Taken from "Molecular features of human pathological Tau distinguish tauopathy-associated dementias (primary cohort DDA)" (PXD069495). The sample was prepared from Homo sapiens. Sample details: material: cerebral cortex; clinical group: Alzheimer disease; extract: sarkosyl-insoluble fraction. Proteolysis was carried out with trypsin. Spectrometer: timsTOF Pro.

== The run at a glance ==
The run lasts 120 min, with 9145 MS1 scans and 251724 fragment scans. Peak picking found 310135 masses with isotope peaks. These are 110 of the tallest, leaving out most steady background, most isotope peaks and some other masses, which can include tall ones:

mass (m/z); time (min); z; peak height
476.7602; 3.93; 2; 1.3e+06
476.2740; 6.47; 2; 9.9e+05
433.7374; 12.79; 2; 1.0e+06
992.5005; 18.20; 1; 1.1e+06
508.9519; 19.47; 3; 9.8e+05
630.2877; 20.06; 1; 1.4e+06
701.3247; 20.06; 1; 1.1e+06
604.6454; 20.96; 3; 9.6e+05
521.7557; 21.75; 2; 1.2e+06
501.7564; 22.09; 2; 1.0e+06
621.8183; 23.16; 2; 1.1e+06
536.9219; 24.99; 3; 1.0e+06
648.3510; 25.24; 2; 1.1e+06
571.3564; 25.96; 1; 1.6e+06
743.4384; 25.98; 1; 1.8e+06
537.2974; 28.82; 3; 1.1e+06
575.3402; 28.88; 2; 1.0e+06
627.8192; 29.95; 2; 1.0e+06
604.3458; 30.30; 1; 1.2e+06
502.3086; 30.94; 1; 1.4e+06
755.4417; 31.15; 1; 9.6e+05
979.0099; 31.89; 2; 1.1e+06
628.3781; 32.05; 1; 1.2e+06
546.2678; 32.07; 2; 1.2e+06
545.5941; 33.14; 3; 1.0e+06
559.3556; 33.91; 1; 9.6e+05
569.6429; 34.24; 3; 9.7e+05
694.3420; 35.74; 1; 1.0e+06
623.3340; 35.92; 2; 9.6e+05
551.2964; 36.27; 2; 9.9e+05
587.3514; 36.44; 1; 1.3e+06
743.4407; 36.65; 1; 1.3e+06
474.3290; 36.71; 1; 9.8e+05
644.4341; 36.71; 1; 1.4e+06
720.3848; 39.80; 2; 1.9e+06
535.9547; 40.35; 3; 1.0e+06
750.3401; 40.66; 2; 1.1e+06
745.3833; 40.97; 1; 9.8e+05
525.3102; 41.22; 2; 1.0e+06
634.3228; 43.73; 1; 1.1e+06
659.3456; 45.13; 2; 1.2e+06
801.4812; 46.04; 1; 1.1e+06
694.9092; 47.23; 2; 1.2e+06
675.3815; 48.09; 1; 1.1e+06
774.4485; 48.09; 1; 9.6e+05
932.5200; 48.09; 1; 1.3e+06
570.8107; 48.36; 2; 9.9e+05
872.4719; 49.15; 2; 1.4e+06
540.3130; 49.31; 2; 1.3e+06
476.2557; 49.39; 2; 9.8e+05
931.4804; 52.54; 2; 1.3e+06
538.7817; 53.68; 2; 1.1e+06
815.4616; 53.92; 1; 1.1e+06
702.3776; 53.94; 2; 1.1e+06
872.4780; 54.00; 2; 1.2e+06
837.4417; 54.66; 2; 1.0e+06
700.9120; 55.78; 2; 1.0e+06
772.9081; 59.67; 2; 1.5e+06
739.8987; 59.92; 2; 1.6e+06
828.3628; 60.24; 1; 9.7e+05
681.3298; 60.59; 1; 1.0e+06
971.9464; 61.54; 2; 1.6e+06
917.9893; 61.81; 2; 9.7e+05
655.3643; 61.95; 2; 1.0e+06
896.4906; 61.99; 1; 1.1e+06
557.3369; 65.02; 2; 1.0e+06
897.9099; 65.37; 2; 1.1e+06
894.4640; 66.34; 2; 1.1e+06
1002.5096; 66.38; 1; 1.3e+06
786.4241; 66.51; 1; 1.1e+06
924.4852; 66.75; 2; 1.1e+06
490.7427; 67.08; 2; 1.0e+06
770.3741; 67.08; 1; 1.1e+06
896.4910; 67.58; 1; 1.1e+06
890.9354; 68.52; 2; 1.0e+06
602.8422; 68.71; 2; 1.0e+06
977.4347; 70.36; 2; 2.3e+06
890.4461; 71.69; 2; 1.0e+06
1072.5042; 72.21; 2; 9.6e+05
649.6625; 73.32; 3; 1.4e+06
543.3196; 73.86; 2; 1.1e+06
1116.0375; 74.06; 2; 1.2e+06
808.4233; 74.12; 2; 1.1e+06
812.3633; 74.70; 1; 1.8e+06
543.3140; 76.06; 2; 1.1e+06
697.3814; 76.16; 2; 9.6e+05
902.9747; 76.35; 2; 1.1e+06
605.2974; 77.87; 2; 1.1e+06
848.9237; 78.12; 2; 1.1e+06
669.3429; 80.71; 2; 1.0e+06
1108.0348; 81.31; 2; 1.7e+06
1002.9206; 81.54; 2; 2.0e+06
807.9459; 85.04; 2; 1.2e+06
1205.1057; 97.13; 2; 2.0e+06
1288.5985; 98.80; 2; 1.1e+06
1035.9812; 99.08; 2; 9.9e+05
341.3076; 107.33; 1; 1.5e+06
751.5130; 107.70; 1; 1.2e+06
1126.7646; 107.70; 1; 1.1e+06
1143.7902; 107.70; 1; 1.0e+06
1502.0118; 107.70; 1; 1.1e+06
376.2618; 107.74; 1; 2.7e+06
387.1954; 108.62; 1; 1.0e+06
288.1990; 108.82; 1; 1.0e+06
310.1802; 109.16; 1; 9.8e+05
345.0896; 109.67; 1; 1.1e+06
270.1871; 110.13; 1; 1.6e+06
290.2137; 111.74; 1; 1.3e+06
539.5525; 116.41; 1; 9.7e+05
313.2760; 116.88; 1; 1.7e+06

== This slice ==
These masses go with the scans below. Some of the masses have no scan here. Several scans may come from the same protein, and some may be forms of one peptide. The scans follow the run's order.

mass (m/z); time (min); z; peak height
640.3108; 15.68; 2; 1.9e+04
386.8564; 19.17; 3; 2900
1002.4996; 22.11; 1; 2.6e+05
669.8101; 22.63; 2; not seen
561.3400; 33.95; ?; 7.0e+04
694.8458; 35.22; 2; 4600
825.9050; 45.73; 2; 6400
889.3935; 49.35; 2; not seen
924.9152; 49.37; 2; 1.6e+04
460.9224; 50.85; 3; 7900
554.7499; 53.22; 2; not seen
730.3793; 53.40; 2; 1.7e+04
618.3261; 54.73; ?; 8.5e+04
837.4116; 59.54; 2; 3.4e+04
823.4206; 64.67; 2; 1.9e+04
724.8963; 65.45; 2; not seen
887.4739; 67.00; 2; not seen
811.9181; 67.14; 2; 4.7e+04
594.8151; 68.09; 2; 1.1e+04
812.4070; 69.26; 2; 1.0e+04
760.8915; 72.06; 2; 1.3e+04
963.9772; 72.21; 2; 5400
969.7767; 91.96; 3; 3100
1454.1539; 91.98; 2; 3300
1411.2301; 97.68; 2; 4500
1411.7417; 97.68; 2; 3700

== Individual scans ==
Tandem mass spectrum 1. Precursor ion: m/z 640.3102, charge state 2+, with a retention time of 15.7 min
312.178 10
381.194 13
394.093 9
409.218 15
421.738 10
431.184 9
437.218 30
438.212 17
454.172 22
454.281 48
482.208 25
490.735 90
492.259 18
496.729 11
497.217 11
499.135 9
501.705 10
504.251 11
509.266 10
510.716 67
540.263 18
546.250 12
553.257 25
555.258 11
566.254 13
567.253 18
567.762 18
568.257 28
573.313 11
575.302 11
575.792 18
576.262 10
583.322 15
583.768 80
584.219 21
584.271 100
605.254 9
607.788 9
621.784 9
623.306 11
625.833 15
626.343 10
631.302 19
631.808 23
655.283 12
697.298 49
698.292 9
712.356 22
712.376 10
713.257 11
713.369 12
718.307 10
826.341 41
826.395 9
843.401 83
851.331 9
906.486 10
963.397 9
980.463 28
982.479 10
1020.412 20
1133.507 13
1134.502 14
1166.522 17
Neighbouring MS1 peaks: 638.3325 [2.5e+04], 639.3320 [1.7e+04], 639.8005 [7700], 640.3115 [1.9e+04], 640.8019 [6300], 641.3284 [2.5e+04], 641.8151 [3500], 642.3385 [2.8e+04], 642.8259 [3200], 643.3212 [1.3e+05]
Candidate: IGEHMEEHGIK 0.99
Peaks accounted for: {"409.218": "a4", "437.218": "b4", "454.281": "y4", "482.208": "b8^2", "490.735": "y8^2", "501.705": "b9-H2O^2", "510.716": "b9^2", "540.263": "a5", "546.250": "y9-H2O^2", "555.258": "y9^2", "567.253": "b10^2", "568.257": "b5", "583.322": "y5", "583.768": "y10^2", "584.271": "y10^2 13C", "631.302": "parent-H2O^2", "631.808": "parent-H2O^2 13C", "697.298": "b6", "712.356": "y6", "826.341": "b7", "843.401": "y7", "963.397": "b8", "980.463": "y8", "1020.412": "b9", "1133.507": "b10", "1134.502": "b10 13C", "1166.522": "y10"}

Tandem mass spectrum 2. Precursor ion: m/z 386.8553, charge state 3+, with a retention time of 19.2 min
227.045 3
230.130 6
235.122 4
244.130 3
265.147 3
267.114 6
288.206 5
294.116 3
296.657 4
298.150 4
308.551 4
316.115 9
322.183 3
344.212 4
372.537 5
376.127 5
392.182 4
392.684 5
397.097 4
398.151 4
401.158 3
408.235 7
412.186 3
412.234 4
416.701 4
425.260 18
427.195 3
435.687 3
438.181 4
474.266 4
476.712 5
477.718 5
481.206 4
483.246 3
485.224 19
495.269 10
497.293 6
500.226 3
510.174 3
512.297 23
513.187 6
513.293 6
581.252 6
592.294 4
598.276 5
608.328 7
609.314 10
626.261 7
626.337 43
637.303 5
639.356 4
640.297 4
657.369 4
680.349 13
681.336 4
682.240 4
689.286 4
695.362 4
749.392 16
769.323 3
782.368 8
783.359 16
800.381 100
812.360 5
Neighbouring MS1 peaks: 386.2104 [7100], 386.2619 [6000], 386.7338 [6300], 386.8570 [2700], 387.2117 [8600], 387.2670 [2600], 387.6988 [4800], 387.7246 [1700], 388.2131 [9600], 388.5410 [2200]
Candidate: TAWC(+71.04)NSHLR 0.99
Peaks accounted for: {"288.206": "y2", "376.127": "internal C(+71.04)NS", "392.182": "y6-NH3^2", "408.235": "y3-NH3", "425.260": "y3", "485.224": "y7-NH3^2", "495.269": "y4-NH3", "512.297": "y4", "513.187": "internal C(+71.04)NSH", "608.328": "y5-H2O", "609.314": "y5-NH3", "626.337": "y5", "782.368": "y6-H2O", "783.359": "y6-NH3", "800.381": "y6"}

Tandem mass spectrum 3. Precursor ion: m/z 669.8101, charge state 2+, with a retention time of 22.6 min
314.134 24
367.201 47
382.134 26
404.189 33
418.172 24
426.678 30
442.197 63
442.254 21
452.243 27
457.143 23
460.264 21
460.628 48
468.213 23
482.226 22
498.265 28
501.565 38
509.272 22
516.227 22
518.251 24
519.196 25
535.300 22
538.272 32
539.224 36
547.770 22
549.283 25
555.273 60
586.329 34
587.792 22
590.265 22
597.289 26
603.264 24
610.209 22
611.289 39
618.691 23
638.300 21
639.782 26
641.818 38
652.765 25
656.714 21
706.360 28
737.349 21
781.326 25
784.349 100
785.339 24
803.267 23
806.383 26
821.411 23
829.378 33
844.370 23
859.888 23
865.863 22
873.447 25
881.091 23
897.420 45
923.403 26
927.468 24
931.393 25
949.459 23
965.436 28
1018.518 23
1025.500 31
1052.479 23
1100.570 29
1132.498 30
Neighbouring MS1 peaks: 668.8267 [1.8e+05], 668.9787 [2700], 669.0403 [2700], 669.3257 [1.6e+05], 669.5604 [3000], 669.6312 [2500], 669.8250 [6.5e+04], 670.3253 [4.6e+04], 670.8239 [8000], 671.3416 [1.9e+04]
Candidate: SPEQISSQDYGK 0.50
Peaks accounted for: {"314.134": "b3", "367.201": "y3", "442.197": "b4", "482.226": "y4", "555.273": "b5", "784.349": "y7", "897.420": "y8", "1025.500": "y9"}

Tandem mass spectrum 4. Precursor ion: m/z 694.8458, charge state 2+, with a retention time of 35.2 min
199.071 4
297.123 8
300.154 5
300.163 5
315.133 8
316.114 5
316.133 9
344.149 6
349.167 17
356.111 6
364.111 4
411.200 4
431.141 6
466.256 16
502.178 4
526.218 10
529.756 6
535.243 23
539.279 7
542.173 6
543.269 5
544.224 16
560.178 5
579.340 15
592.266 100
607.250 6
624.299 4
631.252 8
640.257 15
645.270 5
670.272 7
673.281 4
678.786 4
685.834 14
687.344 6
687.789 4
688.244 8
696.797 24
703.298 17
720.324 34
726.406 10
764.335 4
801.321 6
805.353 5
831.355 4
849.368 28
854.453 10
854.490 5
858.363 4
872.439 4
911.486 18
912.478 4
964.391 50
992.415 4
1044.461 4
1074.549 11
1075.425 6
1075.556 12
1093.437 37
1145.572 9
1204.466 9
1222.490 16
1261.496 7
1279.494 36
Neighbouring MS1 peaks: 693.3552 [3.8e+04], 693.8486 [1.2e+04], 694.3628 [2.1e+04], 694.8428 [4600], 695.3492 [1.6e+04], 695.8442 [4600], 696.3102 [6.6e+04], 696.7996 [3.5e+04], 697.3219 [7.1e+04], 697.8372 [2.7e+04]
Candidate: ENAYGQFIGPHR 0.99
Peaks accounted for: {"297.123": "b3-H2O", "315.133": "b3", "466.256": "y4", "579.340": "y5", "645.270": "b6-H2O", "685.834": "parent-H2O^2", "726.406": "y6", "854.453": "y7", "911.486": "y8", "1074.549": "y9", "1075.556": "y9 13C", "1145.572": "y10"}

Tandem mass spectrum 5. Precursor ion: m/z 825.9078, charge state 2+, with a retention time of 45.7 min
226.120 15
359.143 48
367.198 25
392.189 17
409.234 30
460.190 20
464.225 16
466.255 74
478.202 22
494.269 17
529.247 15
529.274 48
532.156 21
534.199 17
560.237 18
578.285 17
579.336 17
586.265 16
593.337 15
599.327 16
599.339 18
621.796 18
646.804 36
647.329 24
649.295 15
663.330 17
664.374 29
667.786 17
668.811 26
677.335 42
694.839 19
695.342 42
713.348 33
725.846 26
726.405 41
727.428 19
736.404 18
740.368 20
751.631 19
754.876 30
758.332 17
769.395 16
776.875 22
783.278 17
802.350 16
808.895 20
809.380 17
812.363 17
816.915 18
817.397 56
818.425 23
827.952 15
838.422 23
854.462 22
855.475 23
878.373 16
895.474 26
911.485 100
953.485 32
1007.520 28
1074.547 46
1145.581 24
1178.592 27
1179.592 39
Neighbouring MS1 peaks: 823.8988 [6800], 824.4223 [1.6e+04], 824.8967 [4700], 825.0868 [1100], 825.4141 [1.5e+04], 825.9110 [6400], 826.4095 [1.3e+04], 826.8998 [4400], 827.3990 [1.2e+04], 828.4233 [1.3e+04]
Against scan 4, this peptide measures about 262.12 Da heavier. The peaks in common include scan 4's y4, y5, y6, y7, y8, y9 and y10.
Candidate: VYENAYGQFIGPHR 0.99
Peaks accounted for: {"409.234": "y3", "466.255": "y4", "560.237": "b5-NH3", "579.336": "y5", "694.839": "y12^2", "726.405": "y6", "817.397": "parent-NH3^2", "854.462": "y7", "911.485": "y8", "1074.547": "y9", "1145.581": "y10"}

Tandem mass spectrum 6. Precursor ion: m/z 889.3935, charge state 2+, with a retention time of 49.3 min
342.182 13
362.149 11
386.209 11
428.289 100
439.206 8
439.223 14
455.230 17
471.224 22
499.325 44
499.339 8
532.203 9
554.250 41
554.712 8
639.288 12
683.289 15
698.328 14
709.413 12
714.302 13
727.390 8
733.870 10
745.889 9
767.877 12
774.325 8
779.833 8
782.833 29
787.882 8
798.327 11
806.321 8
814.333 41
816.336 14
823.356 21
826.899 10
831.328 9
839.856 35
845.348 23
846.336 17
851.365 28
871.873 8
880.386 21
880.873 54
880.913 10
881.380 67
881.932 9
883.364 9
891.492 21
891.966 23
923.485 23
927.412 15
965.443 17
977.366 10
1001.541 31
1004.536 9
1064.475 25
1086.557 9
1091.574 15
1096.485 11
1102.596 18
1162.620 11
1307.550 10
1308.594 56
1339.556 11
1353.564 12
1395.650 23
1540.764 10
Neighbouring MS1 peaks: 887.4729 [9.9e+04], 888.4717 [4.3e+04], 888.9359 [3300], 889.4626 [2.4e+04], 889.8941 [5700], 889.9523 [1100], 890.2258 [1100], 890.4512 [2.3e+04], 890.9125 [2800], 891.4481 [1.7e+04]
Candidate: VNQENEHLMEDYEK 0.99
Peaks accounted for: {"342.182": "b3", "439.223": "y3", "471.224": "b4", "554.250": "y4", "683.289": "y5", "714.302": "b6", "774.325": "y12-NH3^2", "782.833": "y12^2", "814.333": "y6", "816.336": "b13^2", "831.328": "y13-NH3^2", "839.856": "y13^2", "851.365": "b7", "880.386": "parent-H2O^2", "880.873": "parent-NH3^2", "881.380": "parent-NH3^2 13C", "927.412": "y7", "1064.475": "y8", "1307.550": "y10", "1339.556": "b11"}

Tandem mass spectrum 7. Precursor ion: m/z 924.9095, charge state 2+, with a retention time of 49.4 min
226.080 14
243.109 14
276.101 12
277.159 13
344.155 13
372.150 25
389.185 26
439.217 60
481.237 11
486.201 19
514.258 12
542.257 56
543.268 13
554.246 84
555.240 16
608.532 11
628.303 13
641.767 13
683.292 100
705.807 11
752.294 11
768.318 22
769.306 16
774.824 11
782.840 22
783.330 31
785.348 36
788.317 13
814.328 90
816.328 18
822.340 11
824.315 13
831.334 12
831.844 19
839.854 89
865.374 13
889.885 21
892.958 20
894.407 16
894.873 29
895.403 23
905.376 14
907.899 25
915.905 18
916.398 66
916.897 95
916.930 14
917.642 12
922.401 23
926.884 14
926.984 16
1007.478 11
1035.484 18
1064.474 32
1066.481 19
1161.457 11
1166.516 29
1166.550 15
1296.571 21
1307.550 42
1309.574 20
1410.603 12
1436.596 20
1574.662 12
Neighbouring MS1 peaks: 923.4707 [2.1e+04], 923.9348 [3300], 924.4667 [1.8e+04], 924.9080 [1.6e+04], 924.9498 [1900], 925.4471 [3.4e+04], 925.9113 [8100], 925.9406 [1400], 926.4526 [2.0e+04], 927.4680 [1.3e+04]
Compared with scan 6, the neutral mass is about 71.03 Da heavier. Recurring here: scan 6's y3, y4, y5, y6, y8, y10, y12^2 and y13^2. Shifted by that mass: that scan's b4 to 542.257 (b5 here), b6 to 785.348 (b7 here), b7 to 922.401 (b8 here), b11 to 1410.603 (b12 here).
Candidate: AVNQENEHLMEDYEK 0.99
Peaks accounted for: {"243.109": "internal NQ", "372.150": "internal NQE", "439.217": "y3", "542.257": "b5", "554.246": "y4", "683.292": "y5", "705.807": "b12^2", "768.318": "b7-NH3", "782.840": "y12^2", "785.348": "b7", "814.328": "y6", "831.334": "y13-NH3^2", "839.854": "y13^2", "894.407": "a8", "905.376": "b8-NH3", "915.905": "parent-H2O^2", "916.398": "parent-NH3^2", "916.897": "parent-NH3^2 13C", "922.401": "b8", "1035.484": "b9", "1064.474": "y8", "1166.516": "b10", "1307.550": "y10", "1410.603": "b12", "1436.596": "y11"}

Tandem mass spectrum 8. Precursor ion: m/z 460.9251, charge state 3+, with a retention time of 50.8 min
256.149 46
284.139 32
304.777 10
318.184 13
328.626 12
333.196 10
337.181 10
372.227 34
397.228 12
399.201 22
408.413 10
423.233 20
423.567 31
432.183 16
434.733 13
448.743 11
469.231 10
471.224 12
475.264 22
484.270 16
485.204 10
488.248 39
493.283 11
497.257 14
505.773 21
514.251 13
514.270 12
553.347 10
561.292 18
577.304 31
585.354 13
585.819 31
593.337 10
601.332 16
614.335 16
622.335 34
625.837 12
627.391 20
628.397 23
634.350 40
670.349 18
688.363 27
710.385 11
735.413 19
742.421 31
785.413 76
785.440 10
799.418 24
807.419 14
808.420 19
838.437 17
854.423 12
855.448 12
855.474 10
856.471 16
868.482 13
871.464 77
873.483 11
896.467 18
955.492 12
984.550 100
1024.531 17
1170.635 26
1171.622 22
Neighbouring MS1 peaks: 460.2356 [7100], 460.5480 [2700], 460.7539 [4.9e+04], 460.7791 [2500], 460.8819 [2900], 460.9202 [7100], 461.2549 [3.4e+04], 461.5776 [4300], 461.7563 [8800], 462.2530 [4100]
Candidate: IPWLEDRVPQK 0.99
Peaks accounted for: {"372.227": "y3", "397.228": "b3", "423.233": "y10^3", "484.270": "y8-NH3^2", "577.304": "y9-NH3^2", "585.819": "y9^2", "625.837": "y10-NH3^2", "627.391": "y5", "634.350": "y10^2", "742.421": "y6", "854.423": "y7-NH3", "871.464": "y7", "984.550": "y8", "1170.635": "y9"}

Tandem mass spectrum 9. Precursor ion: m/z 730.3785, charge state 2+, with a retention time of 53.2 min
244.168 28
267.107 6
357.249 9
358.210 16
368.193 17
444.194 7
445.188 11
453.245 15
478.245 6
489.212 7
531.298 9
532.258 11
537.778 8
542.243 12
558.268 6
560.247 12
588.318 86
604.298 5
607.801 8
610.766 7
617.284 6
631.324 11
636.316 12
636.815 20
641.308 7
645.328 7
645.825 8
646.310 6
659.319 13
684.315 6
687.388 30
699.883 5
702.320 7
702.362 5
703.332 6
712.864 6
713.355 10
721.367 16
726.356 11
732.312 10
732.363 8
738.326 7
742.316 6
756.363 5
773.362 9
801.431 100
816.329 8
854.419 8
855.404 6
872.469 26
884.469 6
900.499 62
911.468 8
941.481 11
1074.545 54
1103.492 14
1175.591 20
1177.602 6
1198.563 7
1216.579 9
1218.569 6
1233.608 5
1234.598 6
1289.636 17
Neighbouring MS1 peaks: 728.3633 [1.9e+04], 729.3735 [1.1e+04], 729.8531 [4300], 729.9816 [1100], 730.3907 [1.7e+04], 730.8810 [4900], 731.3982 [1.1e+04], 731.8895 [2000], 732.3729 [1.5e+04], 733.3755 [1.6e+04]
Candidate: GLGGTC(+71.04)VNVGC(+71.04)IPK 0.99
Peaks accounted for: {"244.168": "y2", "357.249": "y3", "368.193": "b5-H2O", "445.188": "internal NVGC(+71.04)", "489.212": "internal TC(+71.04)VN", "531.298": "y4", "532.258": "a6", "537.778": "y9^2", "542.243": "b6-H2O", "560.247": "b6", "588.318": "y5", "607.801": "y11-H2O^2", "631.324": "a7", "636.316": "y12-H2O^2", "636.815": "y12-NH3^2", "641.308": "b7-H2O", "645.328": "y12^2", "645.825": "y12^2 13C", "659.319": "b7", "687.388": "y6", "721.367": "parent-H2O^2", "773.362": "b8", "801.431": "y7", "854.419": "b9-H2O", "855.404": "b9-NH3", "900.499": "y8", "1074.545": "y9", "1103.492": "b11", "1175.591": "y10", "1198.563": "b12-H2O", "1216.579": "b12", "1289.636": "y12"}

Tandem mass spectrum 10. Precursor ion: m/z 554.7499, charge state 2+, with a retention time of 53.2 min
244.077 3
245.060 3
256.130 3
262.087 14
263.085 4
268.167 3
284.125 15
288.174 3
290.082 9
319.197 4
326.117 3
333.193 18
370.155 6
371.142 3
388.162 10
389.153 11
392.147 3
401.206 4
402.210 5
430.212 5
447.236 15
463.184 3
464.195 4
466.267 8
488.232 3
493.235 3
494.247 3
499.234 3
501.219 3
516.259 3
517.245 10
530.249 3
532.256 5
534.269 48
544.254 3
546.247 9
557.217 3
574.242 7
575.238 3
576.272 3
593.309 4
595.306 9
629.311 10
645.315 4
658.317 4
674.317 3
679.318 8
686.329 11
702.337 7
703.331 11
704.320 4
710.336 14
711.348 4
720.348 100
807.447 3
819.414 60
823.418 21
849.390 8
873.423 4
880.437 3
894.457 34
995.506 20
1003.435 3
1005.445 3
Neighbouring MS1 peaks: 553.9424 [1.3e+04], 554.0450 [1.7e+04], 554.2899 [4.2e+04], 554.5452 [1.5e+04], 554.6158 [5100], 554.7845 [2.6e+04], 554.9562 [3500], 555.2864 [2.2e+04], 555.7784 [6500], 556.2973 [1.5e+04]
Candidate: DC(+71.04)VWSNWK 0.99
Peaks accounted for: {"262.087": "a2", "290.082": "b2", "333.193": "y2", "370.155": "internal WSN-H2O", "371.142": "b3-H2O", "388.162": "internal WSN", "389.153": "b3", "401.206": "y6-H2O^2", "430.212": "y3-NH3", "447.236": "y3", "488.232": "y7-H2O^2", "516.259": "y4-H2O", "517.245": "y4-NH3", "534.269": "y4", "557.217": "b4-H2O", "574.242": "internal WSNW", "575.238": "b4", "702.337": "y5-H2O", "703.331": "y5-NH3", "720.348": "y5", "819.414": "y6"}

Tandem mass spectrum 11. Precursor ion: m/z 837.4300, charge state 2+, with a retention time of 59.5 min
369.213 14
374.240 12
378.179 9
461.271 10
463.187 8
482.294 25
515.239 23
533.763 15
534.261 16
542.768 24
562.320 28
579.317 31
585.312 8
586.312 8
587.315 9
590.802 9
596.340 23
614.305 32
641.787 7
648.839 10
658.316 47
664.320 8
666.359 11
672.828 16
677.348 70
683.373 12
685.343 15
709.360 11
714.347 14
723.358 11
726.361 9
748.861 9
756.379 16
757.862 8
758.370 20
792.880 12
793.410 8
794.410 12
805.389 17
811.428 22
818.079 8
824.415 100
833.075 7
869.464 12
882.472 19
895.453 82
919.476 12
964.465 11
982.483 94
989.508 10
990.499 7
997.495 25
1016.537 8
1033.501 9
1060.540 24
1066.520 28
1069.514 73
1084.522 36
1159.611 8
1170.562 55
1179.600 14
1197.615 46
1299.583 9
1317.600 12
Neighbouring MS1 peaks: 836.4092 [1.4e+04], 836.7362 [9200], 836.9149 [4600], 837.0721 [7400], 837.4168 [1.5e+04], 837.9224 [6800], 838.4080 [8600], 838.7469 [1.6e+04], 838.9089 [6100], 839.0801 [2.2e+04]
Candidate: no confident match

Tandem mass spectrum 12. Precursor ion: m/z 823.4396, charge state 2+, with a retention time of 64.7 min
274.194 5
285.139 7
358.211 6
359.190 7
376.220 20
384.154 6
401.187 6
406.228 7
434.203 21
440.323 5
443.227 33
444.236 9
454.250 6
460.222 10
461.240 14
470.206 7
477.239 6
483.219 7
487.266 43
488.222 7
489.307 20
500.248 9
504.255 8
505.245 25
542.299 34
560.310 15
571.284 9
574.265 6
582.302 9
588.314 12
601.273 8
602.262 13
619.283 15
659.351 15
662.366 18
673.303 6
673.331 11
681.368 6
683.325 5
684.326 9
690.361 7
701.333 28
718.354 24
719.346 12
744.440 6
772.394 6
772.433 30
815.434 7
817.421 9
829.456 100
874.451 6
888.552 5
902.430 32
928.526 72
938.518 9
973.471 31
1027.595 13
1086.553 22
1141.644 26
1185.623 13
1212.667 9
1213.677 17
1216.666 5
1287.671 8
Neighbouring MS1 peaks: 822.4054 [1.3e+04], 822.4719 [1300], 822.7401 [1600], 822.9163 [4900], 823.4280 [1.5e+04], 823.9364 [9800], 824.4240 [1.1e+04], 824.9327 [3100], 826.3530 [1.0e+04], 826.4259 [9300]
Candidate: FASQANVVGPWIQTK 0.99
Peaks accounted for: {"358.211": "y3-H2O", "359.190": "y3-NH3", "376.220": "y3", "406.228": "y7-H2O^2", "434.203": "b4", "488.222": "b5-NH3", "489.307": "y4", "505.245": "b5", "601.273": "b6-H2O", "602.262": "b6-NH3", "619.283": "b6", "662.366": "y12-NH3^2", "690.361": "a7", "701.333": "b7-NH3", "718.354": "b7", "772.433": "y6", "817.421": "b8", "829.456": "y7", "874.451": "b9", "928.526": "y8", "1027.595": "y9", "1141.644": "y10", "1212.667": "y11"}

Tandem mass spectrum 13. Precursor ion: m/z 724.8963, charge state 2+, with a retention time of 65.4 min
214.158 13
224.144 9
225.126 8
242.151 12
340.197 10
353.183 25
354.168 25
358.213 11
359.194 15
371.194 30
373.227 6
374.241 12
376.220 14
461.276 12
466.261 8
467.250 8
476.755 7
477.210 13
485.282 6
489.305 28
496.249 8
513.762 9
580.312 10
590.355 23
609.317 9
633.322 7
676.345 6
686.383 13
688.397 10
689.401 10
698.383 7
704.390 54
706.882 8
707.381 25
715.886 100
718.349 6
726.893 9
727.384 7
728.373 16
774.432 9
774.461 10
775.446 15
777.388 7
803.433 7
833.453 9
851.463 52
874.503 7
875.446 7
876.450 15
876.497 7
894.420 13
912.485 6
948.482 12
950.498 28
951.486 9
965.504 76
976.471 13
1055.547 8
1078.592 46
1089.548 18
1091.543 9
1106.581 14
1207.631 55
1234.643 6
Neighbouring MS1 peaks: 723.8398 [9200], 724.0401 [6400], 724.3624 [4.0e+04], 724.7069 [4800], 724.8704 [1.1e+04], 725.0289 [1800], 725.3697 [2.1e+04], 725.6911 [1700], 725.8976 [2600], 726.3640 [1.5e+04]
Candidate: QLEINFNTLQTK 0.99
Peaks accounted for: {"214.158": "a2", "224.144": "b2-H2O", "225.126": "b2-NH3", "242.151": "b2", "353.183": "b3-H2O", "354.168": "b3-NH3", "358.213": "y3-H2O", "359.194": "y3-NH3", "371.194": "b3", "376.220": "y3", "466.261": "b4-H2O", "467.250": "b4-NH3", "477.210": "internal NFNT", "489.305": "y4", "580.312": "b5-H2O", "590.355": "y5", "686.383": "y6-H2O", "704.390": "y6", "715.886": "parent-H2O^2", "727.384": "b6-H2O", "833.453": "y7-H2O", "851.463": "y7", "948.482": "y8-NH3", "965.504": "y8", "1055.547": "b9-H2O", "1078.592": "y9", "1207.631": "y10"}

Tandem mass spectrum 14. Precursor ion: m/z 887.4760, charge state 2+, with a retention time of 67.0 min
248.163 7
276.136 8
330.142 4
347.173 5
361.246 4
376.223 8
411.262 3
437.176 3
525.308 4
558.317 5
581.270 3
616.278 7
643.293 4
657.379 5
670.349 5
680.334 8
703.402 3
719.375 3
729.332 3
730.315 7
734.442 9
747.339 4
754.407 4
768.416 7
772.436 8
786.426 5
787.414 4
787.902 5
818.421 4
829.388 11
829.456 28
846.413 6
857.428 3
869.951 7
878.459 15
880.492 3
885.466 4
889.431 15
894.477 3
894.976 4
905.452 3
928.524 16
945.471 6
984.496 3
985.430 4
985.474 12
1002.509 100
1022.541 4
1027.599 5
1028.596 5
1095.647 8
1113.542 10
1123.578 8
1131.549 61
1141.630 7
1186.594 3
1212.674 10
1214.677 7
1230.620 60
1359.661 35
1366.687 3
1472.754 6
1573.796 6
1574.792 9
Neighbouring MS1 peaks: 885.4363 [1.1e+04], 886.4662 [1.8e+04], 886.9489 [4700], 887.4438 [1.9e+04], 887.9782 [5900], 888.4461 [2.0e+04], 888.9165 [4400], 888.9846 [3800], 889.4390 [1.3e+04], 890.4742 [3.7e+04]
Against scan 12, this peptide measures about 128.07 Da heavier. The peaks in common include scan 12's y3, y6, y7, y8, y9, y10 and y11. Shifted by that mass: that scan's b6 to 747.339 (b7 here), b7 to 846.413 (b8 here), b9 to 1002.509 (b10 here).
Candidate: QFASQANVVGPWIQTK 0.99
Peaks accounted for: {"248.163": "y2", "276.136": "b2", "330.142": "b3-NH3", "347.173": "b3", "376.223": "y3", "616.278": "b6-NH3", "657.379": "y5-H2O", "729.332": "b7-H2O", "730.315": "b7-NH3", "747.339": "b7", "772.436": "y6", "818.421": "a8", "829.388": "b8-NH3", "829.456": "y7", "846.413": "b8", "878.459": "parent-H2O^2", "928.524": "y8", "945.471": "b9", "984.496": "b10-H2O", "985.474": "b10-NH3", "1002.509": "b10", "1027.599": "y9", "1028.596": "y9 13C", "1141.630": "y10", "1212.674": "y11"}

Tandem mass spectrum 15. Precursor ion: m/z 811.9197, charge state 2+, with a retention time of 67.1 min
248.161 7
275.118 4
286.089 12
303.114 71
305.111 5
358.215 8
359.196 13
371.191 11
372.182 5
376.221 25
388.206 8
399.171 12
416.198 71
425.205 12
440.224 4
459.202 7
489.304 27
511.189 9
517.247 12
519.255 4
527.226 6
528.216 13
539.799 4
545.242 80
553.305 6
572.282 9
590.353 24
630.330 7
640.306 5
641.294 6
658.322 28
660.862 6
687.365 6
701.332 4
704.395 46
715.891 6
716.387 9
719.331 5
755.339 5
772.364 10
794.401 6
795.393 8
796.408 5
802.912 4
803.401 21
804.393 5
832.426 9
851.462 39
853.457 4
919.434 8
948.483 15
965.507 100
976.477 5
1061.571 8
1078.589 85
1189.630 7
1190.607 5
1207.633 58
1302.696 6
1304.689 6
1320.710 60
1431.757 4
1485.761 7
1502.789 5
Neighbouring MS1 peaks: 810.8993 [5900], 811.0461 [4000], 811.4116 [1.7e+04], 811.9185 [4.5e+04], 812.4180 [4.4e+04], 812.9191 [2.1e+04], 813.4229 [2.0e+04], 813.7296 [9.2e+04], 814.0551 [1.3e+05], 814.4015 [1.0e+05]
Compared with scan 13, the neutral mass is about 174.05 Da heavier. Shared peaks include that scan's y3, y4, y5, y6, y7, y8, y9 and y10. Moved by the same mass: that scan's b2 to 416.198 (b3 here), b3 to 545.242 (b4 here).
Candidate: C(+71.04)QLEINFNTLQTK 0.99
Peaks accounted for: {"248.161": "y2", "275.118": "a2", "286.089": "b2-NH3", "303.114": "b2", "359.196": "y3-NH3", "371.191": "internal QLE", "376.221": "y3", "388.206": "a3", "399.171": "b3-NH3", "416.198": "b3", "489.304": "y4", "517.247": "a4", "527.226": "b4-H2O", "528.216": "b4-NH3", "539.799": "y9^2", "545.242": "b4", "590.353": "y5", "630.330": "a5", "640.306": "b5-H2O", "641.294": "b5-NH3", "658.322": "b5", "660.862": "y11^2", "687.365": "y6-NH3", "704.395": "y6", "715.891": "y12-H2O^2", "716.387": "y12-NH3^2", "755.339": "b6-NH3", "772.364": "b6", "802.912": "parent-H2O^2", "803.401": "parent-NH3^2", "851.462": "y7", "919.434": "b7", "948.483": "y8-NH3", "965.507": "y8", "1061.571": "y9-NH3", "1078.589": "y9", "1189.630": "y10-H2O", "1190.607": "y10-NH3", "1207.633": "y10", "1302.696": "y11-H2O", "1320.710": "y11", "1431.757": "y12-NH3"}

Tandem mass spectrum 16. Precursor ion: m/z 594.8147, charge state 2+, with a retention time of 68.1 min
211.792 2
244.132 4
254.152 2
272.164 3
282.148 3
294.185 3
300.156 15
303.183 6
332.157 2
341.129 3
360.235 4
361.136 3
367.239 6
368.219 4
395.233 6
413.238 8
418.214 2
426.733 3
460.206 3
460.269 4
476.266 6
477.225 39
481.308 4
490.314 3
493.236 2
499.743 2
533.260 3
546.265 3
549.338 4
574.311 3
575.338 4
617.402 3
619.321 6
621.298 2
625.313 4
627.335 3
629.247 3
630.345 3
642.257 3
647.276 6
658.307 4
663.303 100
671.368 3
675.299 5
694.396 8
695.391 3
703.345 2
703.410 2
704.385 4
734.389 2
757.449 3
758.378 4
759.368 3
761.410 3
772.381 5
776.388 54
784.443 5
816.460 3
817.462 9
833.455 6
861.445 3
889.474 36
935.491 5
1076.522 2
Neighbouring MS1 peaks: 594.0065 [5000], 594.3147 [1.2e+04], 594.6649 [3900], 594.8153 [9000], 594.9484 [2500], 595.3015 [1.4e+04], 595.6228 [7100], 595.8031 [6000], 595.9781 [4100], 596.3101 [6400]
Candidate: EGLLLWC(+71.04)QR 0.99
Peaks accounted for: {"272.164": "a3", "282.148": "b3-H2O", "300.156": "b3", "332.157": "y4^2", "361.136": "internal WC(+71.04)", "395.233": "b4-H2O", "413.238": "b4", "477.225": "y3", "663.303": "y4", "694.396": "b6-H2O", "759.368": "y5-NH3", "776.388": "y5", "889.474": "y6"}

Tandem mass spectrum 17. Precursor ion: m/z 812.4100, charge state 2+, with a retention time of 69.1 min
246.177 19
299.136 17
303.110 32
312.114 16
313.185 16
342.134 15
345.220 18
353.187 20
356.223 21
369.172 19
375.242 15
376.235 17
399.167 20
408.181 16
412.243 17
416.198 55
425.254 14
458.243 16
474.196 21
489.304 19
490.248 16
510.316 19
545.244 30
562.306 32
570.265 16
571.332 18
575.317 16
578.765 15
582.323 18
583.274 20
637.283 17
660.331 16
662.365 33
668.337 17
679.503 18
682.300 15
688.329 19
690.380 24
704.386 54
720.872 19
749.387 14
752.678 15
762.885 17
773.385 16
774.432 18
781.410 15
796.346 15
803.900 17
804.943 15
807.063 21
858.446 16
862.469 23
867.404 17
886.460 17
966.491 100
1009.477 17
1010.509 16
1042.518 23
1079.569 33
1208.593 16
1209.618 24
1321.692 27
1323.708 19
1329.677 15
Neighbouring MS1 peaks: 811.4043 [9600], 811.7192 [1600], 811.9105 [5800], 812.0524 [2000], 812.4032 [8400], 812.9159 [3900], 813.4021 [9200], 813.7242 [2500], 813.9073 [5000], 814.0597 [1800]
Against scan 15, this peptide measures about 0.98 Da heavier. Shared peaks include that scan's b2, b3, b4, y4 and y6. Moved by the same mass: that scan's y8 to 966.491, y9 to 1079.569, y10 to 1208.593, y11 to 1321.692.
Candidate: C(+71.04)QLEIN(+0.98)FNTLQTK 0.85 or C(+71.04)QLEINFN(+0.98)TLQTK 0.10
The peaks do not settle the modification site.
Peaks accounted for (top candidate): {"303.110": "b2", "399.167": "b3-NH3", "416.198": "b3", "489.304": "y4", "545.244": "b4", "704.386": "y6", "803.900": "parent-NH3^2", "966.491": "y8", "1079.569": "y9", "1208.593": "y10", "1321.692": "y11"}

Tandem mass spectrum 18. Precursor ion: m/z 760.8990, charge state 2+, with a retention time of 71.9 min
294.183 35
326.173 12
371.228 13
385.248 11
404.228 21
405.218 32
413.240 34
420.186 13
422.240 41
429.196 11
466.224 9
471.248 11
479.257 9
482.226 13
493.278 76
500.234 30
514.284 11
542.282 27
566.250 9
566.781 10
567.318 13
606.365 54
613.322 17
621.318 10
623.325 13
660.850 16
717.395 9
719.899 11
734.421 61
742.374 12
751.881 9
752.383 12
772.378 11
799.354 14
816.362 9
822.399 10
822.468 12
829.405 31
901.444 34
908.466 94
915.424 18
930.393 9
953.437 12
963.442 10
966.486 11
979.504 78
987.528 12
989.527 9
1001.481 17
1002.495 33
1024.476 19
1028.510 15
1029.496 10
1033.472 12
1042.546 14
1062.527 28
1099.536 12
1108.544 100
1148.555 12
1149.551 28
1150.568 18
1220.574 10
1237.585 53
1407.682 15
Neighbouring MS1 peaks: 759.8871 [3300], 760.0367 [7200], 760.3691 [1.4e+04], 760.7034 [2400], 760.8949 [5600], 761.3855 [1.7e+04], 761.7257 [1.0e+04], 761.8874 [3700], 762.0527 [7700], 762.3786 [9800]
Candidate: LGLEEAC(+71.04)QLAQFK 0.99
Peaks accounted for: {"294.183": "y2", "404.228": "y3-H2O", "405.218": "y3-NH3", "413.240": "b4", "422.240": "y3", "429.196": "internal GLEE", "493.278": "y4", "514.284": "a5", "542.282": "b5", "606.365": "y5", "613.322": "b6", "717.395": "y6-NH3", "734.421": "y6", "751.881": "parent-H2O^2", "752.383": "parent-NH3^2", "908.466": "y7", "915.424": "b8", "979.504": "y8", "1028.510": "b9", "1099.536": "b10", "1108.544": "y9", "1220.574": "y10-NH3", "1237.585": "y10", "1407.682": "y12"}

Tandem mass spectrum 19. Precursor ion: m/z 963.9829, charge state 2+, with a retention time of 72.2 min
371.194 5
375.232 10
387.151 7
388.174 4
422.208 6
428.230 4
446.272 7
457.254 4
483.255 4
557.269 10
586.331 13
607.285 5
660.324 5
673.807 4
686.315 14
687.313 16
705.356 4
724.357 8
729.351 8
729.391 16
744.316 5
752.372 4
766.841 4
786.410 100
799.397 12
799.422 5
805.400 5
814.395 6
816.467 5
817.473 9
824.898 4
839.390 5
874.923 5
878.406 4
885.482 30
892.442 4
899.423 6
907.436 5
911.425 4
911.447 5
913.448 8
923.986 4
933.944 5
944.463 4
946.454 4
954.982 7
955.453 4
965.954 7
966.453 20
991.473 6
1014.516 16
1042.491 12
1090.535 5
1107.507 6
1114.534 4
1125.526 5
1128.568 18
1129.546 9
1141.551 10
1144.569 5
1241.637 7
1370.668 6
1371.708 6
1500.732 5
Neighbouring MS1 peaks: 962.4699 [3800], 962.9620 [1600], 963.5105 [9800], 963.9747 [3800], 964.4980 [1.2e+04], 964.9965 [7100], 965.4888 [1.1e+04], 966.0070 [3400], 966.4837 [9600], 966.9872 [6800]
Candidate: LWQEELNEVGPDAASLR 0.99
Peaks accounted for: {"375.232": "y3", "387.151": "internal QEE", "428.230": "b3", "446.272": "y4", "557.269": "b4", "686.315": "b5", "729.391": "y7", "786.410": "y8", "799.397": "b6", "805.400": "y15-H2O^2", "814.395": "y15^2", "885.482": "y9", "907.436": "y16^2", "913.448": "b7", "954.982": "parent-H2O^2", "955.453": "parent-NH3^2", "1014.516": "y10", "1042.491": "b8", "1128.568": "y11", "1141.551": "b9", "1241.637": "y12", "1370.668": "y13"}

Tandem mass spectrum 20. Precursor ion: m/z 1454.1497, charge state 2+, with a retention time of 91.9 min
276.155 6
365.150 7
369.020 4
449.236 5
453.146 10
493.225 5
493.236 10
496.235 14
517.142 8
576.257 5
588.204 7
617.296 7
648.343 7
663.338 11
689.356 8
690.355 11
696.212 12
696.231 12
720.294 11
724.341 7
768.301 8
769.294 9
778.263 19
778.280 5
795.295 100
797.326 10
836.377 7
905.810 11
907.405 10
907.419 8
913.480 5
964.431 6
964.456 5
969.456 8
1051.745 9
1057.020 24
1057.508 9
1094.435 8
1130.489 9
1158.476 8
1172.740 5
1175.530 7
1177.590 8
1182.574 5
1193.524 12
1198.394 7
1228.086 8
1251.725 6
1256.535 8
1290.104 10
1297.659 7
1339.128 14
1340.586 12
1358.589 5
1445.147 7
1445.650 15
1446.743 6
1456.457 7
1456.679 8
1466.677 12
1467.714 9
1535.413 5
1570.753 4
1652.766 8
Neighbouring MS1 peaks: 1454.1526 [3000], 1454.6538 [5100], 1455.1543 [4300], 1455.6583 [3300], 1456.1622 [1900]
Candidate: C(+71.04)DYENVPTTVFTPLEYGAC(+71.04)GLSEEK 0.99
Peaks accounted for: {"276.155": "y2", "449.236": "internal TTVF", "453.146": "b3", "696.231": "b5", "778.263": "b6-NH3", "795.295": "b6", "836.377": "y7", "907.419": "y8", "964.431": "y9", "1057.020": "y19^2", "1094.435": "b9", "1193.524": "b10", "1228.086": "y22^2", "1256.535": "y11", "1340.586": "b11", "1445.147": "parent-H2O^2", "1445.650": "parent-NH3^2", "1466.677": "y13"}

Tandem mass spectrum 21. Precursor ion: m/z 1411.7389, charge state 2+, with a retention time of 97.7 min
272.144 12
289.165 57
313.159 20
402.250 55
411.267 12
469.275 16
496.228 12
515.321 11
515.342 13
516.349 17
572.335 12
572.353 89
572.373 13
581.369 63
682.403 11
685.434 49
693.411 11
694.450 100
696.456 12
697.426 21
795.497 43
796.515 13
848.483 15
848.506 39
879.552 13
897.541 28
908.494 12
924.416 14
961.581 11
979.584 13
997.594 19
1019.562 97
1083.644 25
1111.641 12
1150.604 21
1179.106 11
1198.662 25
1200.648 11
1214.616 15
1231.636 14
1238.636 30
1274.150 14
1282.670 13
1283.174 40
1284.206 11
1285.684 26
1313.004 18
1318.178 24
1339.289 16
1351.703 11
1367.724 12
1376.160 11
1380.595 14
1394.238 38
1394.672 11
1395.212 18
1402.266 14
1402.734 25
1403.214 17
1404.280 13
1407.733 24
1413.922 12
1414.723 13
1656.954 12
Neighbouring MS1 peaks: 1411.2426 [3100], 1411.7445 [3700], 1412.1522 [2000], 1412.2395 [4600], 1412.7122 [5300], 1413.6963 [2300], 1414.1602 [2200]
Candidate: AVSPLLLTTTNSSEGLSMGNYIGLINR with an M+1 precursor 0.50 or AVSPLLLTTTN(+0.98)SSEGLSMGNYIGLINR 0.05
Peaks accounted for (top candidate): {"289.165": "y2", "402.250": "y3", "515.321": "y4", "572.353": "y5", "581.369": "b6", "685.434": "y6", "694.450": "b7", "795.497": "b8", "848.506": "y7", "979.584": "b10-H2O", "997.594": "b10", "1019.562": "y9", "1083.644": "a11", "1111.641": "b11", "1150.604": "y10", "1198.662": "b12", "1274.150": "y24-NH3^2", "1282.670": "y24^2", "1283.174": "y24^2 13C", "1285.684": "b13", "1402.734": "parent-NH3^2", "1407.733": "y13", "1414.723": "b14"}

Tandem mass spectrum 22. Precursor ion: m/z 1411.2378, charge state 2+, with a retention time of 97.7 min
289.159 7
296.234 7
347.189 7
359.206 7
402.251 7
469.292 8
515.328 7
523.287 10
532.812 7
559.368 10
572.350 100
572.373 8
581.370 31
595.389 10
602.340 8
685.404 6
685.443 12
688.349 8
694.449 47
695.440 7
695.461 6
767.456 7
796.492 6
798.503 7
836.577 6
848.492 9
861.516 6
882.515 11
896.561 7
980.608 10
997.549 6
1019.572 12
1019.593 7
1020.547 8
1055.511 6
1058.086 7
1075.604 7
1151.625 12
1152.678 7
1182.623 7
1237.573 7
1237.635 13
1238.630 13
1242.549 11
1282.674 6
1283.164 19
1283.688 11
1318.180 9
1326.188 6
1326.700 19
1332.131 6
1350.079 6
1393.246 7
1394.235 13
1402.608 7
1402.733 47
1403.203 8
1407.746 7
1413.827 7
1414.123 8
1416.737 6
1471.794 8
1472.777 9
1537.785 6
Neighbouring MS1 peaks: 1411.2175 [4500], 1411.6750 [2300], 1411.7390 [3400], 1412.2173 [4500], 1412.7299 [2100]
Candidate: AVSPLLLTTTNSSEGLSMGNYIGLINR 0.99
Peaks accounted for: {"289.159": "y2", "402.251": "y3", "515.328": "y4", "572.350": "y5", "581.370": "b6", "685.443": "y6", "694.449": "b7", "848.492": "y7", "896.561": "b9", "1019.572": "y9", "1055.511": "y20-H2O^2", "1237.635": "y11", "1238.630": "y11 13C", "1282.674": "y24^2", "1326.188": "y25^2", "1326.700": "y25^2 13C", "1402.733": "parent-NH3^2", "1407.746": "y13"}

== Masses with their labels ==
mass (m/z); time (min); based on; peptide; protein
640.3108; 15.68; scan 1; IGEHMEEHGIK; TXNRD1
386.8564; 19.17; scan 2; TAWC(+71.04)NSHLR; ACTN4 (or a close relative)
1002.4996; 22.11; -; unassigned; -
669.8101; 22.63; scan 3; SPEQISSQDYGK (uncertain); EIF2AK2, if the peptide is right
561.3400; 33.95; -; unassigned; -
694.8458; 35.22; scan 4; ENAYGQFIGPHR; TXNRD1
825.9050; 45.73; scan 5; VYENAYGQFIGPHR; TXNRD1
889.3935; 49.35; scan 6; VNQENEHLMEDYEK; ACTN4
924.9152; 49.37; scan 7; AVNQENEHLMEDYEK; ACTN4
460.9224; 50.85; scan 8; IPWLEDRVPQK; ACTN4
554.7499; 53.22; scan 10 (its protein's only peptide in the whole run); DC(+71.04)VWSNWK; RTN1 (rests on one peptide)
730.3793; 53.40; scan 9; GLGGTC(+71.04)VNVGC(+71.04)IPK; TXNRD1 (or a close relative)
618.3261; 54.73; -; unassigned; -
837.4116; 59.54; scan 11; unassigned; -
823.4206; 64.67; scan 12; FASQANVVGPWIQTK; ACTN4
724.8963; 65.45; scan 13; QLEINFNTLQTK; ACTN4 (or a close relative)
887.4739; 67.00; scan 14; QFASQANVVGPWIQTK; ACTN4
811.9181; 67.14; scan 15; C(+71.04)QLEINFNTLQTK; ACTN4 (or a close relative)
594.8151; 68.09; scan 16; EGLLLWC(+71.04)QR; ACTN4 (or a close relative)
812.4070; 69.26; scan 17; C(+71.04)QLEIN(+0.98)FNTLQTK (site uncertain); ACTN4 (or a close relative)
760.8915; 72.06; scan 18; LGLEEAC(+71.04)QLAQFK; NUDT2
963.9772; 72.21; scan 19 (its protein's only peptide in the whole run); LWQEELNEVGPDAASLR; ABCC5 (rests on one peptide)
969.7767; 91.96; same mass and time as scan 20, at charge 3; C(+71.04)DYENVPTTVFTPLEYGAC(+71.04)GLSEEK; TXNRD1
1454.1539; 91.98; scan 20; C(+71.04)DYENVPTTVFTPLEYGAC(+71.04)GLSEEK; TXNRD1
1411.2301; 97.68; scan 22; AVSPLLLTTTNSSEGLSMGNYIGLINR; EIF2AK2
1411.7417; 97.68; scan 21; AVSPLLLTTTNSSEGLSMGNYIGLINR with an M+1 precursor (uncertain); EIF2AK2, if the peptide is right

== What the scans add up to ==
- Scans 1, 4, 5, 9 and 20: 5 peptides of Thioredoxin reductase 1, cytoplasmic (TXNRD1, Q16881). These scans cover residues 204-217, 276-289, 386-396 and 515-539 of its 649 residues. 1 of the peptides could also come from a close relative.
- Scans 2, 6, 7, 8, 12, 13, 14, 15, 16 and 17: 9 peptides of Alpha-actinin-4 (ACTN4, O43707). These scans cover residues 57-65, 167-175, 286-300, 313-323, 351-363 and 653-668 of its 911 residues. 4 of the peptides could also come from a close relative.